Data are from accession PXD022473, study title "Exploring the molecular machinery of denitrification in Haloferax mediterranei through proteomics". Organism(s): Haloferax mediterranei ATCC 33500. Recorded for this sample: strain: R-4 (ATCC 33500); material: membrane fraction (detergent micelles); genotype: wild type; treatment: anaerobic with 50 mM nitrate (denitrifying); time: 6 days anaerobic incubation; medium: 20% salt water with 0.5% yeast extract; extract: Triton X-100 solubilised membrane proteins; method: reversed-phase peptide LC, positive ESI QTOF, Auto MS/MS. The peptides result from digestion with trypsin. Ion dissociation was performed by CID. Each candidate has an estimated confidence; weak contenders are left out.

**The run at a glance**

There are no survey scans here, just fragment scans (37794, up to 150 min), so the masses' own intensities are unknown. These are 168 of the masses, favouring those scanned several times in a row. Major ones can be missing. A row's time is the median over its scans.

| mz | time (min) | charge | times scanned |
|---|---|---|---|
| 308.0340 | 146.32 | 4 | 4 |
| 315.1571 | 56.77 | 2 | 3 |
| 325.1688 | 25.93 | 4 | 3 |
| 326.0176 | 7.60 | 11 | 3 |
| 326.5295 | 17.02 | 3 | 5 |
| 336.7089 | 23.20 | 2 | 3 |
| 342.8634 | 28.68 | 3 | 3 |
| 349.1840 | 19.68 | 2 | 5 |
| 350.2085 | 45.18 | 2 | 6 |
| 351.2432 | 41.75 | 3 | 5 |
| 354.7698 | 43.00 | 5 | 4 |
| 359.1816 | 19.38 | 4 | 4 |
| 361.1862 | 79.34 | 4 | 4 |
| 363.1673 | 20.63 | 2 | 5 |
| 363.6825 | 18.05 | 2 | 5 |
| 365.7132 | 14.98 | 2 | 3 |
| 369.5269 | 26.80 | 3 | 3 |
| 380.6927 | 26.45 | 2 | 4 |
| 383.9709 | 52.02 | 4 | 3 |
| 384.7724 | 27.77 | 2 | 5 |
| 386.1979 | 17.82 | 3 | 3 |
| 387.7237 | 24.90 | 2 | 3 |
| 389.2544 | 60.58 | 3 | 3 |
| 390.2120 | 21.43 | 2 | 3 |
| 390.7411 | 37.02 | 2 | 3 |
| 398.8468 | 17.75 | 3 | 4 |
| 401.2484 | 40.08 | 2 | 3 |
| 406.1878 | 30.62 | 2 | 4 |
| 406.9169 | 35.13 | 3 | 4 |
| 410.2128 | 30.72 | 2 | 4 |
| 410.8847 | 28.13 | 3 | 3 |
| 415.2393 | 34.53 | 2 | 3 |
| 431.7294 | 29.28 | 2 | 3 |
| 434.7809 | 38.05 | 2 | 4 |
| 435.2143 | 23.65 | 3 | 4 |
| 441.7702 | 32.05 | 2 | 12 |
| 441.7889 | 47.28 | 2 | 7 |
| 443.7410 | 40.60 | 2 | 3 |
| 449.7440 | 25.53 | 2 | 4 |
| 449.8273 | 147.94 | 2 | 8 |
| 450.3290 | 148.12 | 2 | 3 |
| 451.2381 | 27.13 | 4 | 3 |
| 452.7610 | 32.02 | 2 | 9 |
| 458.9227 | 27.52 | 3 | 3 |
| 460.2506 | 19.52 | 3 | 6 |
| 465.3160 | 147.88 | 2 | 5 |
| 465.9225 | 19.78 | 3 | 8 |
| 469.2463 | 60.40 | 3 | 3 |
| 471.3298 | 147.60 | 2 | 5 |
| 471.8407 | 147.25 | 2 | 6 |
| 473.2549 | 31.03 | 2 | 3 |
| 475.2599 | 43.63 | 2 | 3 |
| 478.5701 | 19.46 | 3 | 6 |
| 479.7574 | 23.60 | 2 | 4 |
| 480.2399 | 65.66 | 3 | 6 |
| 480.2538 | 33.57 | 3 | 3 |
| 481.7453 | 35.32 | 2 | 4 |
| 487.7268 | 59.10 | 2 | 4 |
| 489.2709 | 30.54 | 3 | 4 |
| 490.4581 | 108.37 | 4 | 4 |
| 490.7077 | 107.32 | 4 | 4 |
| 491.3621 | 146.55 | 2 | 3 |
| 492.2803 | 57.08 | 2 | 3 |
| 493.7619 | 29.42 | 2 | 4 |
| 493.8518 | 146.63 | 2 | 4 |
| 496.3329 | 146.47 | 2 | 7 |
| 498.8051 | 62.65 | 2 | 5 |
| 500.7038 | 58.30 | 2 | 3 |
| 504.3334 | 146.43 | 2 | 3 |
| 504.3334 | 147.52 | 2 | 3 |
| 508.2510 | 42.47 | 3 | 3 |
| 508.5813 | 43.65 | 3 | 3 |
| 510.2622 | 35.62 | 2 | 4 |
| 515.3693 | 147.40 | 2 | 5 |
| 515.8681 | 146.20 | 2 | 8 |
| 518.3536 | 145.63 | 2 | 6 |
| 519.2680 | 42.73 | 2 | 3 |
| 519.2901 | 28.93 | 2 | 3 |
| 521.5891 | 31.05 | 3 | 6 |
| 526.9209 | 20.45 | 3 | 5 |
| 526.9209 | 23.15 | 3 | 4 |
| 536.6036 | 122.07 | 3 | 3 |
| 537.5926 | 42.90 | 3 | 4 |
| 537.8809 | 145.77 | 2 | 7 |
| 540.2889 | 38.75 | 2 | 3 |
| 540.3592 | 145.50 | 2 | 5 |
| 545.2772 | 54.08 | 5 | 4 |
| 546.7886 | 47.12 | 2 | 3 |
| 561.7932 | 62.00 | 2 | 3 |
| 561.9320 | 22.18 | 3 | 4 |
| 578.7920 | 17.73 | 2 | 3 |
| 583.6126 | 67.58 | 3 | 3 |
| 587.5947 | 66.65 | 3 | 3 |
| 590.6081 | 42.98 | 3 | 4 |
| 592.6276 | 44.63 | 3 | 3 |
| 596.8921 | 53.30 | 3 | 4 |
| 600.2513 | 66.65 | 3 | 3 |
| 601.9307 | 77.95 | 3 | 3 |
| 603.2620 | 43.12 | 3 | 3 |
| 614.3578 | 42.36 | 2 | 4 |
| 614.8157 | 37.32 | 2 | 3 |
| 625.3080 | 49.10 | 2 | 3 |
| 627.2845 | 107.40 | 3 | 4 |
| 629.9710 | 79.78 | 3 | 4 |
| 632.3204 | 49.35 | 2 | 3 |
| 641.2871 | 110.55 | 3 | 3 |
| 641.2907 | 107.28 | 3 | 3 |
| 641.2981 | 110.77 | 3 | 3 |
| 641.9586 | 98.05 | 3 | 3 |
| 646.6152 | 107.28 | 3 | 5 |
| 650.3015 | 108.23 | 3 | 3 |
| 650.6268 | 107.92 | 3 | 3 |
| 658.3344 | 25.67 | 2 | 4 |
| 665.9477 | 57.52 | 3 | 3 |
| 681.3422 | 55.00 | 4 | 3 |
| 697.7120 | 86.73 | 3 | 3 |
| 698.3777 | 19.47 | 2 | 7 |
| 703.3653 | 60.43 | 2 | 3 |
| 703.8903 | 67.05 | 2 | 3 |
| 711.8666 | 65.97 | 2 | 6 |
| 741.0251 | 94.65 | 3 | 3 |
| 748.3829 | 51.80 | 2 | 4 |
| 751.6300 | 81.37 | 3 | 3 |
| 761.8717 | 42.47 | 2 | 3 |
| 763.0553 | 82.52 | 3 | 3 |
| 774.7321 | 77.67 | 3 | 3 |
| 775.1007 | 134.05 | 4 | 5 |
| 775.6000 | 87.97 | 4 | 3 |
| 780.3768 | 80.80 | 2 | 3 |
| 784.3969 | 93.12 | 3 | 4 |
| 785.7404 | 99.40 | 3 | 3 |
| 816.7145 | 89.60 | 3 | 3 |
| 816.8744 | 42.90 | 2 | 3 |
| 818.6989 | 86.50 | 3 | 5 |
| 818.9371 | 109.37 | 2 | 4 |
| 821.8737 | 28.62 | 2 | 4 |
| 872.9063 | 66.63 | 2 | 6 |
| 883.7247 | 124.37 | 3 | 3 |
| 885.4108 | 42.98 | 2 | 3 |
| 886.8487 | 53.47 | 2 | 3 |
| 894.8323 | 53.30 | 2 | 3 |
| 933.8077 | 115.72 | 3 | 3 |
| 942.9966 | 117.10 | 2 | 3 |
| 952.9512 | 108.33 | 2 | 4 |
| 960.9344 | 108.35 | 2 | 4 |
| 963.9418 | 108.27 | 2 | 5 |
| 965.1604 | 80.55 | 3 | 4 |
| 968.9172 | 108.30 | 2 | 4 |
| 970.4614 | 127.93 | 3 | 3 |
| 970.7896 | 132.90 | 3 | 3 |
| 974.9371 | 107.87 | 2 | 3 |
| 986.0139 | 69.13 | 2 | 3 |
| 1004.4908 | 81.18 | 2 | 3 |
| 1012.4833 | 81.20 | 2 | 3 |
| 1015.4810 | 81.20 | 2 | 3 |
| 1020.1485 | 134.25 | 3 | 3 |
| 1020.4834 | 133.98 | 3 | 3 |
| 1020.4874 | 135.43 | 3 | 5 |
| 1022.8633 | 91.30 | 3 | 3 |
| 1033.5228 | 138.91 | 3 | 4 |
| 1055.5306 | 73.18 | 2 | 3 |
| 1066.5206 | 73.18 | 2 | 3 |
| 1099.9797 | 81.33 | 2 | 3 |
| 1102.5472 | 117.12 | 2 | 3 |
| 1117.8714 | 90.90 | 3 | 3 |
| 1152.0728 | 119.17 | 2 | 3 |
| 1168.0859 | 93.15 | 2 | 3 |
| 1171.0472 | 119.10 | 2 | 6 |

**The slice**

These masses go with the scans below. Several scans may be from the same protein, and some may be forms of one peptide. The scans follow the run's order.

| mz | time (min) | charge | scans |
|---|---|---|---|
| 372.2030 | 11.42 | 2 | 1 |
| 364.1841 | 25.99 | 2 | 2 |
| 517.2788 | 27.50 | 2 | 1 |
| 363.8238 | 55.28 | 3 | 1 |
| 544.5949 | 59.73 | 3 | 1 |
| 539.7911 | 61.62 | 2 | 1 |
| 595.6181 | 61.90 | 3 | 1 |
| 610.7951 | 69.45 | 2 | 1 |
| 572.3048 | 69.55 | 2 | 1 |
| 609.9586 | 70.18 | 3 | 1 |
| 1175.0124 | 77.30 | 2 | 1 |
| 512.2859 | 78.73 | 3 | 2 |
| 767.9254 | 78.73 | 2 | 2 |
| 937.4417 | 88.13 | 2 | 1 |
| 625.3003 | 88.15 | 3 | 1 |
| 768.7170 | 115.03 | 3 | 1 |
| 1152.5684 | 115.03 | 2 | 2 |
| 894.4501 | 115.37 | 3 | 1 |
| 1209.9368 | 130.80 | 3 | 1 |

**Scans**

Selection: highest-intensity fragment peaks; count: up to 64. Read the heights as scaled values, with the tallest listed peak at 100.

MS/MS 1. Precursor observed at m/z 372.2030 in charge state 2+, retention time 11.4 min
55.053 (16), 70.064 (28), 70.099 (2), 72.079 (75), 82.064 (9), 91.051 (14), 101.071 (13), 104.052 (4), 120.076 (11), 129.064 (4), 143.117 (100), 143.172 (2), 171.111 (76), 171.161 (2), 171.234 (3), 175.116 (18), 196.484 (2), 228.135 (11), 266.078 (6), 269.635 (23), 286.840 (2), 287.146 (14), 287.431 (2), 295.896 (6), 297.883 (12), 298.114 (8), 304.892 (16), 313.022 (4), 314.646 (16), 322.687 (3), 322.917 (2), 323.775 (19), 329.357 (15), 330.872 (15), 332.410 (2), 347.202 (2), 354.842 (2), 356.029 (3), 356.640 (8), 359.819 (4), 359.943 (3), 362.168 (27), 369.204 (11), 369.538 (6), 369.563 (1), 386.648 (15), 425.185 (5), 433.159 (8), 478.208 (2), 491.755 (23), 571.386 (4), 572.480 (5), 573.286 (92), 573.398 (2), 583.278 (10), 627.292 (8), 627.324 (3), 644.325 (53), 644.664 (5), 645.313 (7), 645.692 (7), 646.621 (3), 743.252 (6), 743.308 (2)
Peak assignments: 175.116 (y1); 369.204 (y3); 573.286 (y5); 287.146 (y5++); 644.325 (y6); 171.111 (b2); 228.135 (b3); 627.292 (y6-NH3); 143.117 (a2); 101.071 (int(AG-CO)); 129.064 (int(AG)); 72.079 (immonium V)
Top candidate: VAGFGHR
Chance of being right: 90%
Could also be: none found
From: Citrate synthase (citZ, I3R1Q7)

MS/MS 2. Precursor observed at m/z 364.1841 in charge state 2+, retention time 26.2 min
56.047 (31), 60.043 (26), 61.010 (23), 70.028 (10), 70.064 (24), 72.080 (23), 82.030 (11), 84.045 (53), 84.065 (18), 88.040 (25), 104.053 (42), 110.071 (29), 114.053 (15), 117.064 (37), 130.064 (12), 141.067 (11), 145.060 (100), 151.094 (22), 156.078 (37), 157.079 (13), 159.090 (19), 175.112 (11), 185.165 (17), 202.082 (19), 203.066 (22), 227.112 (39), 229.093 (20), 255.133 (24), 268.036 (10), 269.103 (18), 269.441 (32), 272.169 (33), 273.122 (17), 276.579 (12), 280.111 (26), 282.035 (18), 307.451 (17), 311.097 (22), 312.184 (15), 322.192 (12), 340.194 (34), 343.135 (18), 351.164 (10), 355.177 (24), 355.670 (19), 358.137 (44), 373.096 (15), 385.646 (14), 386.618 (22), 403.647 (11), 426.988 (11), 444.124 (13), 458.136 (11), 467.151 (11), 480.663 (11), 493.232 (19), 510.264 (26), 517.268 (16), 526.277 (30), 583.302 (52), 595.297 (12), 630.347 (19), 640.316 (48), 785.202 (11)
Peak assignments: 156.078 (y1); 227.112 (y2); 340.194 (y3); 526.277 (y4); 583.302 (y5); 640.316 (y6); 145.060 (b2); 202.082 (b3); 117.064 (a2); 355.177 (precursor-H2O++); 355.670 (precursor-NH3++); 60.043 (immonium S); 110.071 (immonium H); 159.090 (immonium W)
Top candidate: SGGWIAH
Chance of being right: 90%
Could also be: none found
From: Citrate synthase (citZ, I3R1Q7)

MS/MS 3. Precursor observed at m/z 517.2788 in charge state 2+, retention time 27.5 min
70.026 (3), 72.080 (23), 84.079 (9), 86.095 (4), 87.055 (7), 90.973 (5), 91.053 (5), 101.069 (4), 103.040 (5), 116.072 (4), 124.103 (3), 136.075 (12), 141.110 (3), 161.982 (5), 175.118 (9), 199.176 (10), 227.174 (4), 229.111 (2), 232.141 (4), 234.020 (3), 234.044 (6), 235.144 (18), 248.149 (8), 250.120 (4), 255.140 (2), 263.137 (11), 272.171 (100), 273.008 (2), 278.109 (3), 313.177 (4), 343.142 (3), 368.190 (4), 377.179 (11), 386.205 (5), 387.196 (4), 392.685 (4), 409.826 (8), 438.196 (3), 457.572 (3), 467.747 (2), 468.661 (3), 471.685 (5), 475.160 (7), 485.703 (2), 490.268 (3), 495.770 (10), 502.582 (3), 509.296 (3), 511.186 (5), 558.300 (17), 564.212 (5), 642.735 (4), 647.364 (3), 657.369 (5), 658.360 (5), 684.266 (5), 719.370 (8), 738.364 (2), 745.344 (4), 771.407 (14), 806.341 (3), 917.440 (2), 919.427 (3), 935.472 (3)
Peak assignments: 175.118 (y1); 272.171 (y2); 387.196 (y3); 558.300 (y4); 657.369 (y5); 771.407 (y6); 386.205 (y6++); 263.137 (b2); 377.179 (b3); 255.140 (y2-NH3); 917.440 (y7-NH3); 745.344 (b6-NH3); 235.144 (a2); 72.080 (immonium V); 87.055 (immonium N); 136.075 (immonium Y)
Top candidate: VYNVK[Carbamyl]DPR
Chance of being right: 90%
Could also be: none found
From: Citrate synthase (citZ, I3R1Q7)

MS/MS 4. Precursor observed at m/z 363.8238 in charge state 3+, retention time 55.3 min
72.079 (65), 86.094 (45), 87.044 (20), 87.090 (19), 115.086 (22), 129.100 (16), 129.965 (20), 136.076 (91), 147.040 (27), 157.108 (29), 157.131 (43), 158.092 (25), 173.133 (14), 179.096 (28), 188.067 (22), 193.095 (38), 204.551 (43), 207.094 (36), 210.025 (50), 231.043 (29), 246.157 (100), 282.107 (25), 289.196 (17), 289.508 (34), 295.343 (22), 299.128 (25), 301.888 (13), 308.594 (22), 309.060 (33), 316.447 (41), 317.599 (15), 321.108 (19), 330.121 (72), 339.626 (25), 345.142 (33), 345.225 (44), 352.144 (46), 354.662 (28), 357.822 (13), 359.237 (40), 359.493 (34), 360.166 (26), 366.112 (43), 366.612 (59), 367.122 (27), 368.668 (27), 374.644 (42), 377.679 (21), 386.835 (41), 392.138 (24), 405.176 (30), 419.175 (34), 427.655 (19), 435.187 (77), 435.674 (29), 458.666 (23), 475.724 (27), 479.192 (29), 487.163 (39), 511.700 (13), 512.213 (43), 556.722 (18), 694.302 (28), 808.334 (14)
Peak assignments: 246.157 (y2); 359.237 (y3); 512.213 (y4); 377.679 (y6++); 435.187 (y7++); 157.108 (y1-H2O); 158.092 (y1-NH3); 368.668 (y6-H2O++); 193.095 (a2); 357.822 (precursor-H2O+++); 86.094 (immonium L/I); 136.076 (immonium Y)
Top candidate: GYDIEDLAR + a calcium ion in place of two protons (+37.947 Da) (site open)
Chance of being right: 90%
Could also be: none found
From: Citrate synthase (citZ, I3R1Q7)

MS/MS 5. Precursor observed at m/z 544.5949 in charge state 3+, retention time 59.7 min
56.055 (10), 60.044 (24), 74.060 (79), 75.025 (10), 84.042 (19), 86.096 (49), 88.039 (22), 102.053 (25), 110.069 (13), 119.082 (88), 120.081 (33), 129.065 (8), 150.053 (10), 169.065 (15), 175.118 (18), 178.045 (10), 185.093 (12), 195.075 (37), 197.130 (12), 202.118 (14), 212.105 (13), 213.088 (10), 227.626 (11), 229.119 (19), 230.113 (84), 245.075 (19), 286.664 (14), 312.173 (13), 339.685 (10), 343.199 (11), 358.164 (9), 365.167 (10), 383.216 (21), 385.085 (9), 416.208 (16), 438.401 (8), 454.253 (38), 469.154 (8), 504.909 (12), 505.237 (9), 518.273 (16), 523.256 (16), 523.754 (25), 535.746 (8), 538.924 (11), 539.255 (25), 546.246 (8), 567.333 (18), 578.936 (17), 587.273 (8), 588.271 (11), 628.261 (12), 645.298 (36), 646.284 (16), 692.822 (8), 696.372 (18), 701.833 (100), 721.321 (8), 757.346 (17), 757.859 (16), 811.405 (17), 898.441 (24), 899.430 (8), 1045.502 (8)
Peak assignments: 175.118 (y1); 312.173 (y2); 383.216 (y3); 454.253 (y4); 227.626 (y4++); 567.333 (y5); 696.372 (y6); 811.405 (y7); 898.441 (y8); 1045.502 (y9); 523.256 (y9++); 645.298 (y11++); 701.833 (y12++); 230.113 (b2); 343.199 (b3); 587.273 (b5); 339.685 (y6-H2O++); 692.822 (y12-H2O++); 757.346 (y13-NH3++); 212.105 (b2-H2O); 213.088 (b2-NH3); 74.060 (a1); 202.118 (a2); 538.924 (precursor-NH3+++); 229.119 (int(LD)); 245.075 (int(DE)); 60.044 (immonium S); 86.096 (immonium L/I); 88.039 (immonium D); 102.053 (immonium E); 110.069 (immonium H); 120.081 (immonium F)
Top candidate: TQLDEFSDELAAHR
Chance of being right: 99%
Could also be: none found
From: Citrate synthase (citZ, I3R1Q7)

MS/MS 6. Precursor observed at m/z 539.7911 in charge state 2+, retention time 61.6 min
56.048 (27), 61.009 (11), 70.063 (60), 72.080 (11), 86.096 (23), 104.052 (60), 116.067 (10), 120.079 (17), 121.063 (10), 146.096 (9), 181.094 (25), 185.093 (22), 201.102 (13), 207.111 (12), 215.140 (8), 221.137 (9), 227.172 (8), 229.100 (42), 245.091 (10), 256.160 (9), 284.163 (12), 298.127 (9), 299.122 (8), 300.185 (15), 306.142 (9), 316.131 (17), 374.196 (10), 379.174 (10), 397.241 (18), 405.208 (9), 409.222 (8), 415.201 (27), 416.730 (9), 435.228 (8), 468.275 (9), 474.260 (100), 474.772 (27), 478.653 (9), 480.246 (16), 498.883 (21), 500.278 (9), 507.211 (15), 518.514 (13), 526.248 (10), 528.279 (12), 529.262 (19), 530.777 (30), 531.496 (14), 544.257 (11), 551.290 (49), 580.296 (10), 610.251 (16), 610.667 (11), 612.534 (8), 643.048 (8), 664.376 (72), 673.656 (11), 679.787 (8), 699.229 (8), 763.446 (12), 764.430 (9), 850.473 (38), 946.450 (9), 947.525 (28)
Peak assignments: 409.222 (y3); 551.290 (y5); 664.376 (y6); 763.446 (y7); 850.473 (y8); 947.525 (y9); 474.260 (y9++); 229.100 (b2); 316.131 (b3); 415.201 (b4); 528.279 (b5); 416.730 (y8-H2O++); 298.127 (b3-H2O); 201.102 (a2); 530.777 (precursor-H2O++); 185.093 (int(PS)); 306.142 (int(AAY)); 397.241 (int(PSVL)); 70.063 (immonium P); 72.080 (immonium V); 86.096 (immonium L/I); 104.052 (immonium M)
Top candidate: MPSVLAAYAR
Chance of being right: 99%
Could also be: none found
From: Citrate synthase (citZ, I3R1Q7)

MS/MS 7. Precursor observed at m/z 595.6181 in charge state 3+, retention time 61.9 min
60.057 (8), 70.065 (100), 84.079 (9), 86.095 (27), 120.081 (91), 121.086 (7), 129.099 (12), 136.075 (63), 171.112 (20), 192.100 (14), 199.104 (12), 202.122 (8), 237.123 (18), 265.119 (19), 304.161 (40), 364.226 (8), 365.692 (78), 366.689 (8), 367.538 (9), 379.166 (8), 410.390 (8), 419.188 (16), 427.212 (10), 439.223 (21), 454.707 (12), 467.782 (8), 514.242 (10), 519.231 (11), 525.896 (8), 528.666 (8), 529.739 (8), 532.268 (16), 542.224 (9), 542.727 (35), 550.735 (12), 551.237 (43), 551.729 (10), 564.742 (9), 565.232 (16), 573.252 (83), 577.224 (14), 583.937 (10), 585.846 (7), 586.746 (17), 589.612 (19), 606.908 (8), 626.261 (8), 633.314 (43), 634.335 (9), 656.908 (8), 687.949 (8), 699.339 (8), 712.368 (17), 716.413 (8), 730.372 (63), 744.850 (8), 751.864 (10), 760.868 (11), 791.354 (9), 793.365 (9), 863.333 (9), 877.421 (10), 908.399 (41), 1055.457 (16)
Peak assignments: 304.161 (y2); 419.188 (y3); 532.268 (y4); 633.314 (y5); 730.372 (y6); 365.692 (y6++); 439.223 (y7++); 760.868 (y13++); 265.119 (b2); 793.365 (b7); 908.399 (b8); 454.707 (b8++); 1055.457 (b9); 712.368 (y6-H2O); 751.864 (y13-H2O++); 519.231 (b9-H2O++); 237.123 (a2); 589.612 (precursor-H2O+++); 70.065 (immonium P); 86.095 (immonium L/I); 120.081 (immonium F); 136.075 (immonium Y); 121.086 (immonium F isotope)
Top candidate: YTGDKDLDFPTLDER
Chance of being right: 99%
Could also be: none found
From: Citrate synthase (citZ, I3R1Q7)

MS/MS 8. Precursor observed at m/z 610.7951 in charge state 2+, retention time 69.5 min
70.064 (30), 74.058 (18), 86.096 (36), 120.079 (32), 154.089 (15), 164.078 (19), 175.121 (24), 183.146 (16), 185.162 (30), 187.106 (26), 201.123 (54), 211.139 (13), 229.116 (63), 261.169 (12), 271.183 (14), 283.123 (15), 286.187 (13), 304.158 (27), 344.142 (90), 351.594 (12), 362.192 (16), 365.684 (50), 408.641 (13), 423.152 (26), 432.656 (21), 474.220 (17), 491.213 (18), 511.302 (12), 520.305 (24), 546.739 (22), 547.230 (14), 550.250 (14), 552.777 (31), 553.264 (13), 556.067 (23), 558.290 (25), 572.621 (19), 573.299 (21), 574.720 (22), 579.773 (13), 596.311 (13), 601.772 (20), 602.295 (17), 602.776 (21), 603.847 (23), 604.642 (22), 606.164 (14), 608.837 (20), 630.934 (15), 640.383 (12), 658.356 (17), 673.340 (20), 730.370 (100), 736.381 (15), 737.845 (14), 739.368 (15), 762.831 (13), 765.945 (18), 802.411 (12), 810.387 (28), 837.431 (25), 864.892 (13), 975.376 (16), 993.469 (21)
Compared with scan 7, the neutral mass is about 564.26 Da lighter. Recurring here: that scan's y2, y6 and y6++. Shifted by that mass: scan 7's b8 to 344.142 (b3 here).
Peak assignments: 175.121 (y1); 304.158 (y2); 730.370 (y6); 365.684 (y6++); 229.116 (b2); 344.142 (b3); 491.213 (b4); 802.411 (b7); 201.123 (a2); 70.064 (immonium P); 86.096 (immonium L/I); 120.079 (immonium F)
Top candidate: DLDFPTLDER
Chance of being right: 98%
Could also be: none found
From: Citrate synthase (citZ, I3R1Q7)

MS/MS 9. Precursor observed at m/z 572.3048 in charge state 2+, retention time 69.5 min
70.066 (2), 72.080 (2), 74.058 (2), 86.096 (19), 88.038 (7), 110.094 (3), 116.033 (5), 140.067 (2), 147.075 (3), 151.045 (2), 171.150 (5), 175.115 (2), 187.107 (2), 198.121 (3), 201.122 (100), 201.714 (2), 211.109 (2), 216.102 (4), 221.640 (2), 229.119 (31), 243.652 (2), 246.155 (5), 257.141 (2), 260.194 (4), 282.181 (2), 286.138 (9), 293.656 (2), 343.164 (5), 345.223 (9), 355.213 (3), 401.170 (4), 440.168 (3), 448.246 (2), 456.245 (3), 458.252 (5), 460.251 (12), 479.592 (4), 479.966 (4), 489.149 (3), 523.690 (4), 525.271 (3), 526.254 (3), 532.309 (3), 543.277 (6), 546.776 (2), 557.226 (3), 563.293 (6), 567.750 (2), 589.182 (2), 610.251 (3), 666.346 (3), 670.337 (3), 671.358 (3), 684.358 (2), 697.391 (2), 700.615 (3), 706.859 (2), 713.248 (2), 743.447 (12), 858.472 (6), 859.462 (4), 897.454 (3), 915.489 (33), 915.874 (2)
Peak assignments: 246.155 (y2); 345.223 (y3); 460.251 (y4); 743.447 (y7); 858.472 (y8); 915.489 (y9); 458.252 (y9++); 229.119 (b2); 286.138 (b3); 401.170 (b4); 684.358 (b7); 211.109 (b2-H2O); 666.346 (b7-H2O); 88.038 (a1); 201.122 (a2); 563.293 (precursor-H2O++); 343.164 (int(IGDG)); 72.080 (immonium V); 86.096 (immonium L/I)
Top candidate: DIGDGILDVAR
Chance of being right: 99%
Could also be: none found
From: Citrate synthase (citZ, I3R1Q7)

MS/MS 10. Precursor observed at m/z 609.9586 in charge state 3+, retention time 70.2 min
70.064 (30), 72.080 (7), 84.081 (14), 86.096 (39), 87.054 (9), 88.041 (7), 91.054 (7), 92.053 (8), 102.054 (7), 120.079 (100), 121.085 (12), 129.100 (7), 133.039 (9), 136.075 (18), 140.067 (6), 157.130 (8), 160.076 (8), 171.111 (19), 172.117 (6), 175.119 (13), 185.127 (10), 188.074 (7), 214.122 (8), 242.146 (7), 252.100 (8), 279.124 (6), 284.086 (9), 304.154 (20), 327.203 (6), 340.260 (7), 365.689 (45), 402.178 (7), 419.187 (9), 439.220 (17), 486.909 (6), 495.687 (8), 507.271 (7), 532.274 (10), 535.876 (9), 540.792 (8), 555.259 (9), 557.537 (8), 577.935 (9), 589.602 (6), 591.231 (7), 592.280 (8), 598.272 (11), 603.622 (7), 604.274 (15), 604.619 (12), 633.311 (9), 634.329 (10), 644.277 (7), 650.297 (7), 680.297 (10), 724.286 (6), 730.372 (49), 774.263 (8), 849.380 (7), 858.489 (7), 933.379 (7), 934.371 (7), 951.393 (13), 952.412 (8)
Peak assignments: 175.119 (y1); 419.187 (y3); 532.274 (y4); 633.311 (y5); 730.372 (y6); 365.689 (y6++); 439.220 (y7++); 951.393 (b8); 598.272 (b10++); 591.231 (b5-NH3); 933.379 (b8-H2O); 934.371 (b8-NH3); 604.274 (precursor-NH3+++); 70.064 (immonium P); 84.081 (immonium K-NH3); 86.096 (immonium L/I); 102.054 (immonium E); 120.079 (immonium F); 136.075 (immonium Y)
Top candidate: [Carbamyl]-YTGDKDLDFPTLDER
Chance of being right: 20%
Could also be: YTGDK[Carbamyl]DLDFPTLDER (prob. 15%); other (prob. 65%)
From: Citrate synthase (citZ, I3R1Q7), if the peptide is right

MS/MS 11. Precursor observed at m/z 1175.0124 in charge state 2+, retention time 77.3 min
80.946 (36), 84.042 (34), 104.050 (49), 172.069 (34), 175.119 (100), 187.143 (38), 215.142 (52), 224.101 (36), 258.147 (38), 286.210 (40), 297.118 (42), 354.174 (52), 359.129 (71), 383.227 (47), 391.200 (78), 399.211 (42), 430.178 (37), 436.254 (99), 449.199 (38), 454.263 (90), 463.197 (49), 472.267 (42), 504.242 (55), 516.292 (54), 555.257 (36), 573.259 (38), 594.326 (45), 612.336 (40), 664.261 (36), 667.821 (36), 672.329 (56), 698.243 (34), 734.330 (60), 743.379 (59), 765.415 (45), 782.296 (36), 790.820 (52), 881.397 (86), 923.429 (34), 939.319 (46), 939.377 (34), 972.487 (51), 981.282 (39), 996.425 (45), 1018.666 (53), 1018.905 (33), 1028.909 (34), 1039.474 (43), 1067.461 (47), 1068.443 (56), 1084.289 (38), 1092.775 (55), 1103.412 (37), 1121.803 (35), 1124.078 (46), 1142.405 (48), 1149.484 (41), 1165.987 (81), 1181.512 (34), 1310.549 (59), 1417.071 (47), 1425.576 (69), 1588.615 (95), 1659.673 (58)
Peak assignments: 175.119 (y1); 734.330 (y6); 881.397 (y7); 996.425 (y8); 1067.461 (y9); 1181.512 (y10); 1310.549 (y11); 1425.576 (y12); 1659.673 (y14); 939.377 (y16++); 1039.474 (b10); 383.227 (b4-H2O); 454.263 (b5-H2O); 743.379 (b8-H2O); 187.143 (a2); 286.210 (a3); 258.147 (int(VSA))
Top candidate: TLVSAMSAYDENADFEDVTDR
Chance of being right: 99%
Could also be: none found
From: Citrate synthase (citZ, I3R1Q7)

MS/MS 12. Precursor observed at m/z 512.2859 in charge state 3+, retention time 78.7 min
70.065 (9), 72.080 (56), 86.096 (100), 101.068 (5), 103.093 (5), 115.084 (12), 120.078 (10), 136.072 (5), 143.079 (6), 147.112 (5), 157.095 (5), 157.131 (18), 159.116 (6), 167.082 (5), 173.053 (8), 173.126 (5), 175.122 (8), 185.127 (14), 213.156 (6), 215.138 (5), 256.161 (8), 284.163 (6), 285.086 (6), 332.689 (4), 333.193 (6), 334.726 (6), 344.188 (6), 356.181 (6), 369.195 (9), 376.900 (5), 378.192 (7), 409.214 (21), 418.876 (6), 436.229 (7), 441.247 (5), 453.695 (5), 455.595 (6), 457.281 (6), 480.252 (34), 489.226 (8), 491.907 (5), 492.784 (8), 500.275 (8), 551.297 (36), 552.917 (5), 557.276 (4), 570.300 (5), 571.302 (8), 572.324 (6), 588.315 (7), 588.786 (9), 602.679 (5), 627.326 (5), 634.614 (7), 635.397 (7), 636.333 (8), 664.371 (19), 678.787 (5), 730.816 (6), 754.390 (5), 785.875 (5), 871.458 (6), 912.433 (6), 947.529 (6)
Against scan 6, this peptide measures about 456.27 Da heavier. Recurring here: that scan's y3, y5, y6 and y9. Moved by the same mass: scan 6's b4 to 871.458 (b8 here).
Peak assignments: 175.122 (y1); 409.214 (y3); 480.252 (y4); 551.297 (y5); 664.371 (y6); 332.689 (y6++); 947.529 (y9); 215.138 (b2); 457.281 (b4); 588.315 (b5); 871.458 (b8); 492.784 (b9++); 570.300 (b5-H2O); 571.302 (b5-NH3); 754.390 (b7-H2O); 378.192 (b7-NH3++); 636.333 (b12-H2O++); 143.079 (int(AA)); 157.131 (int(LA-CO)); 185.127 (int(LA)); 70.065 (immonium P); 72.080 (immonium V); 86.096 (immonium L/I)
Top candidate: ITAK[Carbamyl]MPSVLAAYAR
Chance of being right: 70%
Could also be: [Carbamyl]-ITAKMPSVLAAYAR (prob. 10%); other (prob. 20%)
From: Citrate synthase (citZ, I3R1Q7), if the peptide is right

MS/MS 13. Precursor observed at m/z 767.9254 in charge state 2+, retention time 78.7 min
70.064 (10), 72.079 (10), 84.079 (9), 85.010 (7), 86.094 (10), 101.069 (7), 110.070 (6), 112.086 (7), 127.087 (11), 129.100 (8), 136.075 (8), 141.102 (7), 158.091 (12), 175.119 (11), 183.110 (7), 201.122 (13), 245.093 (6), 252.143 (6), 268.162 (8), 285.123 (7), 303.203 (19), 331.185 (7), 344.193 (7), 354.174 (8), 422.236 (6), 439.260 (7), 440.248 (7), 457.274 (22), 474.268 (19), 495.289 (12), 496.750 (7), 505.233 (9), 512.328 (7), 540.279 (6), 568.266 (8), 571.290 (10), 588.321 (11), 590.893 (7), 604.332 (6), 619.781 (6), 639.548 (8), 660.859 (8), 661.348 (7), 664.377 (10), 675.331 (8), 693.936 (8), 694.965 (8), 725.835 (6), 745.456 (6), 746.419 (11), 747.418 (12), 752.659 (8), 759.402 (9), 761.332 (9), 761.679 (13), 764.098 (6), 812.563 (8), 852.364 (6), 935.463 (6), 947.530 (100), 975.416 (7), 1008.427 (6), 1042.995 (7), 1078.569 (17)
Peak assignments: 175.119 (y1); 664.377 (y6); 947.530 (y9); 474.268 (y9++); 1078.569 (y10); 660.859 (y12++); 457.274 (b4); 588.321 (b5); 158.091 (y1-NH3); 746.419 (y7-NH3); 268.162 (b3-H2O); 440.248 (b4-NH3); 571.290 (b5-NH3); 759.402 (precursor-NH3++); 344.193 (int(TAK[Carbamyl])); 70.064 (immonium P); 72.079 (immonium V); 86.094 (immonium L/I); 112.086 (immonium R-NH3); 136.075 (immonium Y)
Top candidate: ITAK[Carbamyl]MPSVLAAYAR
Chance of being right: 40%
Could also be: other (prob. 60%)
From: Citrate synthase (citZ, I3R1Q7), if the peptide is right

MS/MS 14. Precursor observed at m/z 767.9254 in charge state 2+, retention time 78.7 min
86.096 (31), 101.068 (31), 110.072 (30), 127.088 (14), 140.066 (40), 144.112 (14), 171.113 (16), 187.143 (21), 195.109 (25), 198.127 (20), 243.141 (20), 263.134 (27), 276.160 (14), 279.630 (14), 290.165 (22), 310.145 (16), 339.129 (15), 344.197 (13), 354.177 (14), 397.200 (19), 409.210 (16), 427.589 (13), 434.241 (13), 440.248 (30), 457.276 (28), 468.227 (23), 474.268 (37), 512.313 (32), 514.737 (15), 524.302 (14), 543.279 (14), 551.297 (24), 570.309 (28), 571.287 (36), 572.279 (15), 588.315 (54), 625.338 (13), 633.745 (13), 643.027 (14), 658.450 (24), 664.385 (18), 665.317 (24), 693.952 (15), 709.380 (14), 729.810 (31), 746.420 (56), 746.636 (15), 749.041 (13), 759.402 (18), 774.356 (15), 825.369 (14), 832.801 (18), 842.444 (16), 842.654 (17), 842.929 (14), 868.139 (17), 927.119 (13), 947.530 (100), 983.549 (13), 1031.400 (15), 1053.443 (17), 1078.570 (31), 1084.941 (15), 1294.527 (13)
Peak assignments: 551.297 (y5); 947.530 (y9); 474.268 (y9++); 1078.570 (y10); 625.338 (y11++); 457.276 (b4); 588.315 (b5); 746.420 (y7-NH3); 440.248 (b4-NH3); 570.309 (b5-H2O); 571.287 (b5-NH3); 187.143 (a2); 86.096 (immonium L/I)
Top candidate: ITAK[Carbamyl]MPSVLAAYAR
Chance of being right: 20%
Could also be: [Carbamyl]-ITAKMPSVLAAYAR (prob. 20%); other (prob. 60%)
From: Citrate synthase (citZ, I3R1Q7), if the peptide is right

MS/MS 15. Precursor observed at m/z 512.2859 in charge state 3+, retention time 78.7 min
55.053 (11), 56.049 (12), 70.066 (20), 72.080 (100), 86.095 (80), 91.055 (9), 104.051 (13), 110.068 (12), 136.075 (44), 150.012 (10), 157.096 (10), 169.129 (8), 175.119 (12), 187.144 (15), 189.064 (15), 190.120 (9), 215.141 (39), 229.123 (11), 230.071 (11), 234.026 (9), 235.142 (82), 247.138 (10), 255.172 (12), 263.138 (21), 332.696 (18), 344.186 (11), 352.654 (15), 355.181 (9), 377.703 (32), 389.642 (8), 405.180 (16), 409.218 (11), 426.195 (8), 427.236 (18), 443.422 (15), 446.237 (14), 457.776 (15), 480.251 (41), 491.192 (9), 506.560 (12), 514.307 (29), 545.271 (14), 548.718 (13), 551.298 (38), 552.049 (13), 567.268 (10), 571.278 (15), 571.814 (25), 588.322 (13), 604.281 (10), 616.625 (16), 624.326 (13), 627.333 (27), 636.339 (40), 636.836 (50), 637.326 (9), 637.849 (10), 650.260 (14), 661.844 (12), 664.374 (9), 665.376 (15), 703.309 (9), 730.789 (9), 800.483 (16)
Against scan 6, the neutral mass is about 456.27 Da heavier. Shared peaks include that scan's y3, y5 and y6.
Peak assignments: 175.119 (y1); 409.218 (y3); 480.251 (y4); 551.298 (y5); 664.374 (y6); 332.696 (y6++); 215.141 (b2); 588.322 (b5); 377.703 (b7-H2O++); 427.236 (b8-H2O++); 636.339 (b12-H2O++); 636.836 (b12-NH3++); 187.144 (a2); 70.066 (immonium P); 72.080 (immonium V); 86.095 (immonium L/I); 104.051 (immonium M); 136.075 (immonium Y)
Top candidate: ITAK[Carbamyl]MPSVLAAYAR
Chance of being right: 75%
Could also be: [Carbamyl]-ITAKMPSVLAAYAR (prob. 10%); other (prob. 15%)
From: Citrate synthase (citZ, I3R1Q7)

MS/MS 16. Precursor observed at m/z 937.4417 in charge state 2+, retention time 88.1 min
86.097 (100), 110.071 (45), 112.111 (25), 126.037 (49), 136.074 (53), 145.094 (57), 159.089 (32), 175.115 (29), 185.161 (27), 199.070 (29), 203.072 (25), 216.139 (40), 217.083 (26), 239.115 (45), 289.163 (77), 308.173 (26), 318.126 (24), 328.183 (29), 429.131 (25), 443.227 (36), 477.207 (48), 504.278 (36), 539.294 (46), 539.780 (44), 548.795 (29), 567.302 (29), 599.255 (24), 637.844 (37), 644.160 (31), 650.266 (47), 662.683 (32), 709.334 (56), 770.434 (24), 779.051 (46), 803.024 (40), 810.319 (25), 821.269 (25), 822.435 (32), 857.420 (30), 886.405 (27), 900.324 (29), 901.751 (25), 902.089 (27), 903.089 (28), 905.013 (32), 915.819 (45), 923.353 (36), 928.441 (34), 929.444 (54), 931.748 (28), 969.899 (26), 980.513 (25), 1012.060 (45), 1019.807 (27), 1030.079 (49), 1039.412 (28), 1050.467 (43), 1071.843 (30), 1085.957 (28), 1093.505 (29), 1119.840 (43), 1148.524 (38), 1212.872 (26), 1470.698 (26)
Peak assignments: 289.163 (y2); 709.334 (b7); 822.435 (b8); 1470.698 (b13); 1148.524 (y9-NH3); 928.441 (precursor-H2O++); 86.097 (immonium L/I); 110.071 (immonium H); 136.074 (immonium Y); 159.089 (immonium W)
Top candidate: SGGWIAHILEQYDDNR
Chance of being right: 90%
Could also be: none found
From: Citrate synthase (citZ, I3R1Q7)

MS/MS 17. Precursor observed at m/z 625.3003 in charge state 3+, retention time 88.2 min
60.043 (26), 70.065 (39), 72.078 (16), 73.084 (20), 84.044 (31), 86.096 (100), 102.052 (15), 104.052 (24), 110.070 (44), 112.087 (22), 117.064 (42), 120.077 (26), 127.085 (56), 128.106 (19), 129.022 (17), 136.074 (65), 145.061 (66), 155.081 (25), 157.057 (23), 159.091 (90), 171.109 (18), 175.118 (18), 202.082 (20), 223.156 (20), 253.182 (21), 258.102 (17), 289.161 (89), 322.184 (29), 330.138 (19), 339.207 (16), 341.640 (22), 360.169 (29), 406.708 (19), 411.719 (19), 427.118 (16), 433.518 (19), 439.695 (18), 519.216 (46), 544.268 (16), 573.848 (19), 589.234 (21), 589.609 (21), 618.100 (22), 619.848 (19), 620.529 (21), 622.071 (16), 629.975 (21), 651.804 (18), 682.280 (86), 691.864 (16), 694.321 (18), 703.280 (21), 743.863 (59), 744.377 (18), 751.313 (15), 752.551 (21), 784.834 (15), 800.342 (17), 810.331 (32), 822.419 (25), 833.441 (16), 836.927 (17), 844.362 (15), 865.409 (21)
Peak assignments: 175.118 (y1); 289.161 (y2); 519.216 (y4); 682.280 (y5); 341.640 (y5++); 810.331 (y6); 651.804 (y10++); 743.863 (y12++); 865.409 (y14++); 145.061 (b2); 202.082 (b3); 822.419 (b8); 411.719 (b8++); 117.064 (a2); 322.184 (int(IAH)); 84.044 (immonium E-H2O); 86.096 (immonium L/I); 110.070 (immonium H); 112.087 (immonium R-NH3); 136.074 (immonium Y); 159.091 (immonium W)
Top candidate: SGGWIAHILEQYDDNR
Chance of being right: 99%
Could also be: none found
From: Citrate synthase (citZ, I3R1Q7)

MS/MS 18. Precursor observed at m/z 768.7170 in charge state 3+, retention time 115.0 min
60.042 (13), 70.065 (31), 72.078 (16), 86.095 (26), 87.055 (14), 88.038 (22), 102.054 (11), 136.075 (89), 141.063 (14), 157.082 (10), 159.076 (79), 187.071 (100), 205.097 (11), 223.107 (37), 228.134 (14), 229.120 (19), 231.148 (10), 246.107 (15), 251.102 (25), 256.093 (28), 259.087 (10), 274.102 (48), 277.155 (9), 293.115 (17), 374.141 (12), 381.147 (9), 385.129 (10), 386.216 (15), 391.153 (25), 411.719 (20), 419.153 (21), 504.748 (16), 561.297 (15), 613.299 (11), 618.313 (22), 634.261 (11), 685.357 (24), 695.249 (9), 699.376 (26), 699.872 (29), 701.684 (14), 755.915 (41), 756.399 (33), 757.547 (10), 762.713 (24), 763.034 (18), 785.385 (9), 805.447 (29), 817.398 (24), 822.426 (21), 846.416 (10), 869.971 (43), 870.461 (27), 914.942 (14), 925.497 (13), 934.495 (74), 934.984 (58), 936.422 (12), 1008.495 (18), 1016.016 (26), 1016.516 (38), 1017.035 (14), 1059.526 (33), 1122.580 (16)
Peak assignments: 386.216 (y3); 685.357 (y6); 822.426 (y7); 411.719 (y7++); 1008.495 (y8); 504.748 (y8++); 561.297 (y9++); 699.376 (y11++); 755.915 (y12++); 805.447 (y13++); 869.971 (y14++); 934.495 (y15++); 1016.016 (y16++); 1059.526 (y17++); 187.071 (b2); 274.102 (b3); 695.249 (b6); 925.497 (y15-H2O++); 256.093 (b3-H2O); 419.153 (b4-H2O); 88.038 (a1); 159.076 (a2); 246.107 (a3); 762.713 (precursor-H2O+++); 763.034 (precursor-NH3+++); 223.107 (int(SY-CO)); 229.120 (int(EV)); 251.102 (int(SY)); 277.155 (int(LY)); 293.115 (int(YE)); 70.065 (immonium P); 72.078 (immonium V); 86.095 (immonium L/I); 87.055 (immonium N); 102.054 (immonium E); 136.075 (immonium Y); 699.872 (y11++ isotope); 1016.516 (y16++ isotope)
Top candidate: DASYEEVLYLLWHGELPNR
Chance of being right: 99%
Could also be: none found
From: Citrate synthase (citZ, I3R1Q7)

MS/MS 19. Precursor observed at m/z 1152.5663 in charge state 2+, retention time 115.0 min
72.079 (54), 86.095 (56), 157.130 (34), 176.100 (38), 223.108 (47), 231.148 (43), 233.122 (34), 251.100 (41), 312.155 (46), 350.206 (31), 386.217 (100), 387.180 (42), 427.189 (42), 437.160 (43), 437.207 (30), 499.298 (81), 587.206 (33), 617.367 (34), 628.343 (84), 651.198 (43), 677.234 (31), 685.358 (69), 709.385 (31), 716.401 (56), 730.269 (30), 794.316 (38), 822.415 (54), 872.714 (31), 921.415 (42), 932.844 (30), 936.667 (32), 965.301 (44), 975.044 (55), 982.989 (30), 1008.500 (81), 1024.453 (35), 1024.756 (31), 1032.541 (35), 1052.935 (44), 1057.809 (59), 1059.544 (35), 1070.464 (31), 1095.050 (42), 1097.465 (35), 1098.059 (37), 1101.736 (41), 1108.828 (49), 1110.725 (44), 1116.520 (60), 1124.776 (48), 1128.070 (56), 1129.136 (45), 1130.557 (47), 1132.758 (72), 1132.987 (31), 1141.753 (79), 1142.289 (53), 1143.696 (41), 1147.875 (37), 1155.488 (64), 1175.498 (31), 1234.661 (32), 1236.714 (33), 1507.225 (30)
Same neutral mass as scan 18, in a different charge state and at about the same time. Shared peaks include that scan's y3, y6, y7, y8 and y17++.
Peak assignments: 386.217 (y3); 499.298 (y4); 628.343 (y5); 685.358 (y6); 822.415 (y7); 1008.500 (y8); 1234.661 (y10); 1059.544 (y17++); 1095.050 (y18++); 437.160 (b4); 794.316 (b7); 1070.464 (b9); 677.234 (b6-H2O); 72.079 (immonium V); 86.095 (immonium L/I)
Top candidate: DASYEEVLYLLWHGELPNR
Chance of being right: 99%
Could also be: none found
From: Citrate synthase (citZ, I3R1Q7)

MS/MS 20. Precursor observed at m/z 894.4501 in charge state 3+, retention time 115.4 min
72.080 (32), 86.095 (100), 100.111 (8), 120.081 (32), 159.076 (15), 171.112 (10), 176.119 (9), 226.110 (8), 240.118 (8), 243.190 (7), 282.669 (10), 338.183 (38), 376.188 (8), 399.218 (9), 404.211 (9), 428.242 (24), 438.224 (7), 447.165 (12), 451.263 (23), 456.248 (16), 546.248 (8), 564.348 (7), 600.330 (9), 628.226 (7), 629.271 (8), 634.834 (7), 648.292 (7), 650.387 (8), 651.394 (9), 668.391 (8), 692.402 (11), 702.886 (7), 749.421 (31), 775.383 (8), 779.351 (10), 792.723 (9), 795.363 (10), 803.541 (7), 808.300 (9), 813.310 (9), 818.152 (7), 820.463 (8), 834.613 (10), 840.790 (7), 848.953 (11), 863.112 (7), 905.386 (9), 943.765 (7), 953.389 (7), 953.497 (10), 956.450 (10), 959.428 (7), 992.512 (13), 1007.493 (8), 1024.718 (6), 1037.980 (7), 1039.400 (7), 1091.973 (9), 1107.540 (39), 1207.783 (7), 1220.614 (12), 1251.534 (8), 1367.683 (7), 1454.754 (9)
Peak assignments: 338.183 (y2); 451.263 (y3); 564.348 (y4); 692.402 (y5); 749.421 (y6); 820.463 (y7); 992.512 (y9); 1107.540 (y10); 1220.614 (y11); 1367.683 (y12); 1454.754 (y13); 1007.493 (y18++); 171.112 (b2); 456.248 (b5); 668.391 (b7); 438.224 (b5-H2O); 650.387 (b7-H2O); 376.188 (int(FID)); 72.080 (immonium V); 86.095 (immonium L/I); 120.081 (immonium F)
Top candidate: GLEGVLVTESELSFIDGDAGQLIYR
Chance of being right: 90%
Could also be: none found
From: Citrate synthase (citZ, I3R1Q7)

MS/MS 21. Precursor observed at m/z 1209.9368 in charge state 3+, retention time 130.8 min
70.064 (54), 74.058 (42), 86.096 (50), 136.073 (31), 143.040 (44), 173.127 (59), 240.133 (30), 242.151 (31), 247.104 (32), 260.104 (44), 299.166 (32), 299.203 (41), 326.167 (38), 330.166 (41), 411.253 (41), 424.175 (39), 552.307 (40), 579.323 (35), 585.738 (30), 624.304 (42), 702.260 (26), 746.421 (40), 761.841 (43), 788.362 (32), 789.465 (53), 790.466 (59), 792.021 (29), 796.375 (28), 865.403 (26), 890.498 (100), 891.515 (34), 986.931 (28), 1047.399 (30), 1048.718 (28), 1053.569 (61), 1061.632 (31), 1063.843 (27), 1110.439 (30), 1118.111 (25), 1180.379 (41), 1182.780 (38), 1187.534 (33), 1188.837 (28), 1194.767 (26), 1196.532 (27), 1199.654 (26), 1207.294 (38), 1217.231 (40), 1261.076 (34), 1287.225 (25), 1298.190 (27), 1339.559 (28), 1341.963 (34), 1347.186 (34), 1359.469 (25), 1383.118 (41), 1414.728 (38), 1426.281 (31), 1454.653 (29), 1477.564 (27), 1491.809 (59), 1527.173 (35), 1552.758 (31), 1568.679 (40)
Peak assignments: 579.323 (y5); 789.465 (y7); 890.498 (y8); 1053.569 (y9); 1491.809 (y13); 746.421 (y13++); 242.151 (b3); 552.307 (b6); 326.167 (int(DIP)); 70.064 (immonium P); 86.096 (immonium L/I); 136.073 (immonium Y)
Top candidate: GLAPNVDFYSASTYYQMDIPIDLYTPIFAVSR
Chance of being right: 60%
Could also be: other (prob. 40%)
From: Citrate synthase (citZ, I3R1Q7), if the peptide is right

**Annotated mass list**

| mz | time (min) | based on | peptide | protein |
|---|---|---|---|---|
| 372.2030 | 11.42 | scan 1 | VAGFGHR | citZ |
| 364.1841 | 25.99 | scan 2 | SGGWIAH | citZ |
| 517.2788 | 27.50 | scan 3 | VYNVK[Carbamyl]DPR | citZ |
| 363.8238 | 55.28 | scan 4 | GYDIEDLAR, carrying a calcium ion in place of two protons (+37.947 Da) at an undetermined site | citZ |
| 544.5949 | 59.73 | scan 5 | TQLDEFSDELAAHR | citZ |
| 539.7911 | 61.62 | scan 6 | MPSVLAAYAR | citZ |
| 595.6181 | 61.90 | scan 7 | YTGDKDLDFPTLDER | citZ |
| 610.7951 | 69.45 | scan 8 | DLDFPTLDER | citZ |
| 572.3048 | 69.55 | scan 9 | DIGDGILDVAR | citZ |
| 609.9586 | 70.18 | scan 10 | [Carbamyl]-YTGDKDLDFPTLDER (only a guess) | citZ, if the peptide is right |
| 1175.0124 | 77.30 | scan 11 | TLVSAMSAYDENADFEDVTDR | citZ |
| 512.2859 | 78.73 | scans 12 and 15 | ITAK[Carbamyl]MPSVLAAYAR (site uncertain) | citZ |
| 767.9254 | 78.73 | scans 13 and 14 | ITAK[Carbamyl]MPSVLAAYAR (only a guess) | citZ, if the peptide is right |
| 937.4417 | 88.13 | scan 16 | SGGWIAHILEQYDDNR | citZ |
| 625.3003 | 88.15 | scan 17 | SGGWIAHILEQYDDNR | citZ |
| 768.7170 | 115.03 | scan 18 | DASYEEVLYLLWHGELPNR | citZ |
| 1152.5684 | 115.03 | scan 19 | DASYEEVLYLLWHGELPNR | citZ |
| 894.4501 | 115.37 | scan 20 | GLEGVLVTESELSFIDGDAGQLIYR | citZ |
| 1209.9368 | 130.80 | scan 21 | GLAPNVDFYSASTYYQMDIPIDLYTPIFAVSR (uncertain) | citZ, if the peptide is right |

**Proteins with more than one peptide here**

- Scans 1, 2, 3, 4, 5, 6, 7, 8, 9, 11, 15, 16, 17, 18, 19 and 20: 14 peptides of Citrate synthase (citZ, I3R1Q7). These scans cover residues 8-85, 100-120, 130-143, 260-274, 342-357 and 365-379 of its 379 residues. Scans 10, 12, 13, 14 and 21 may belong here too.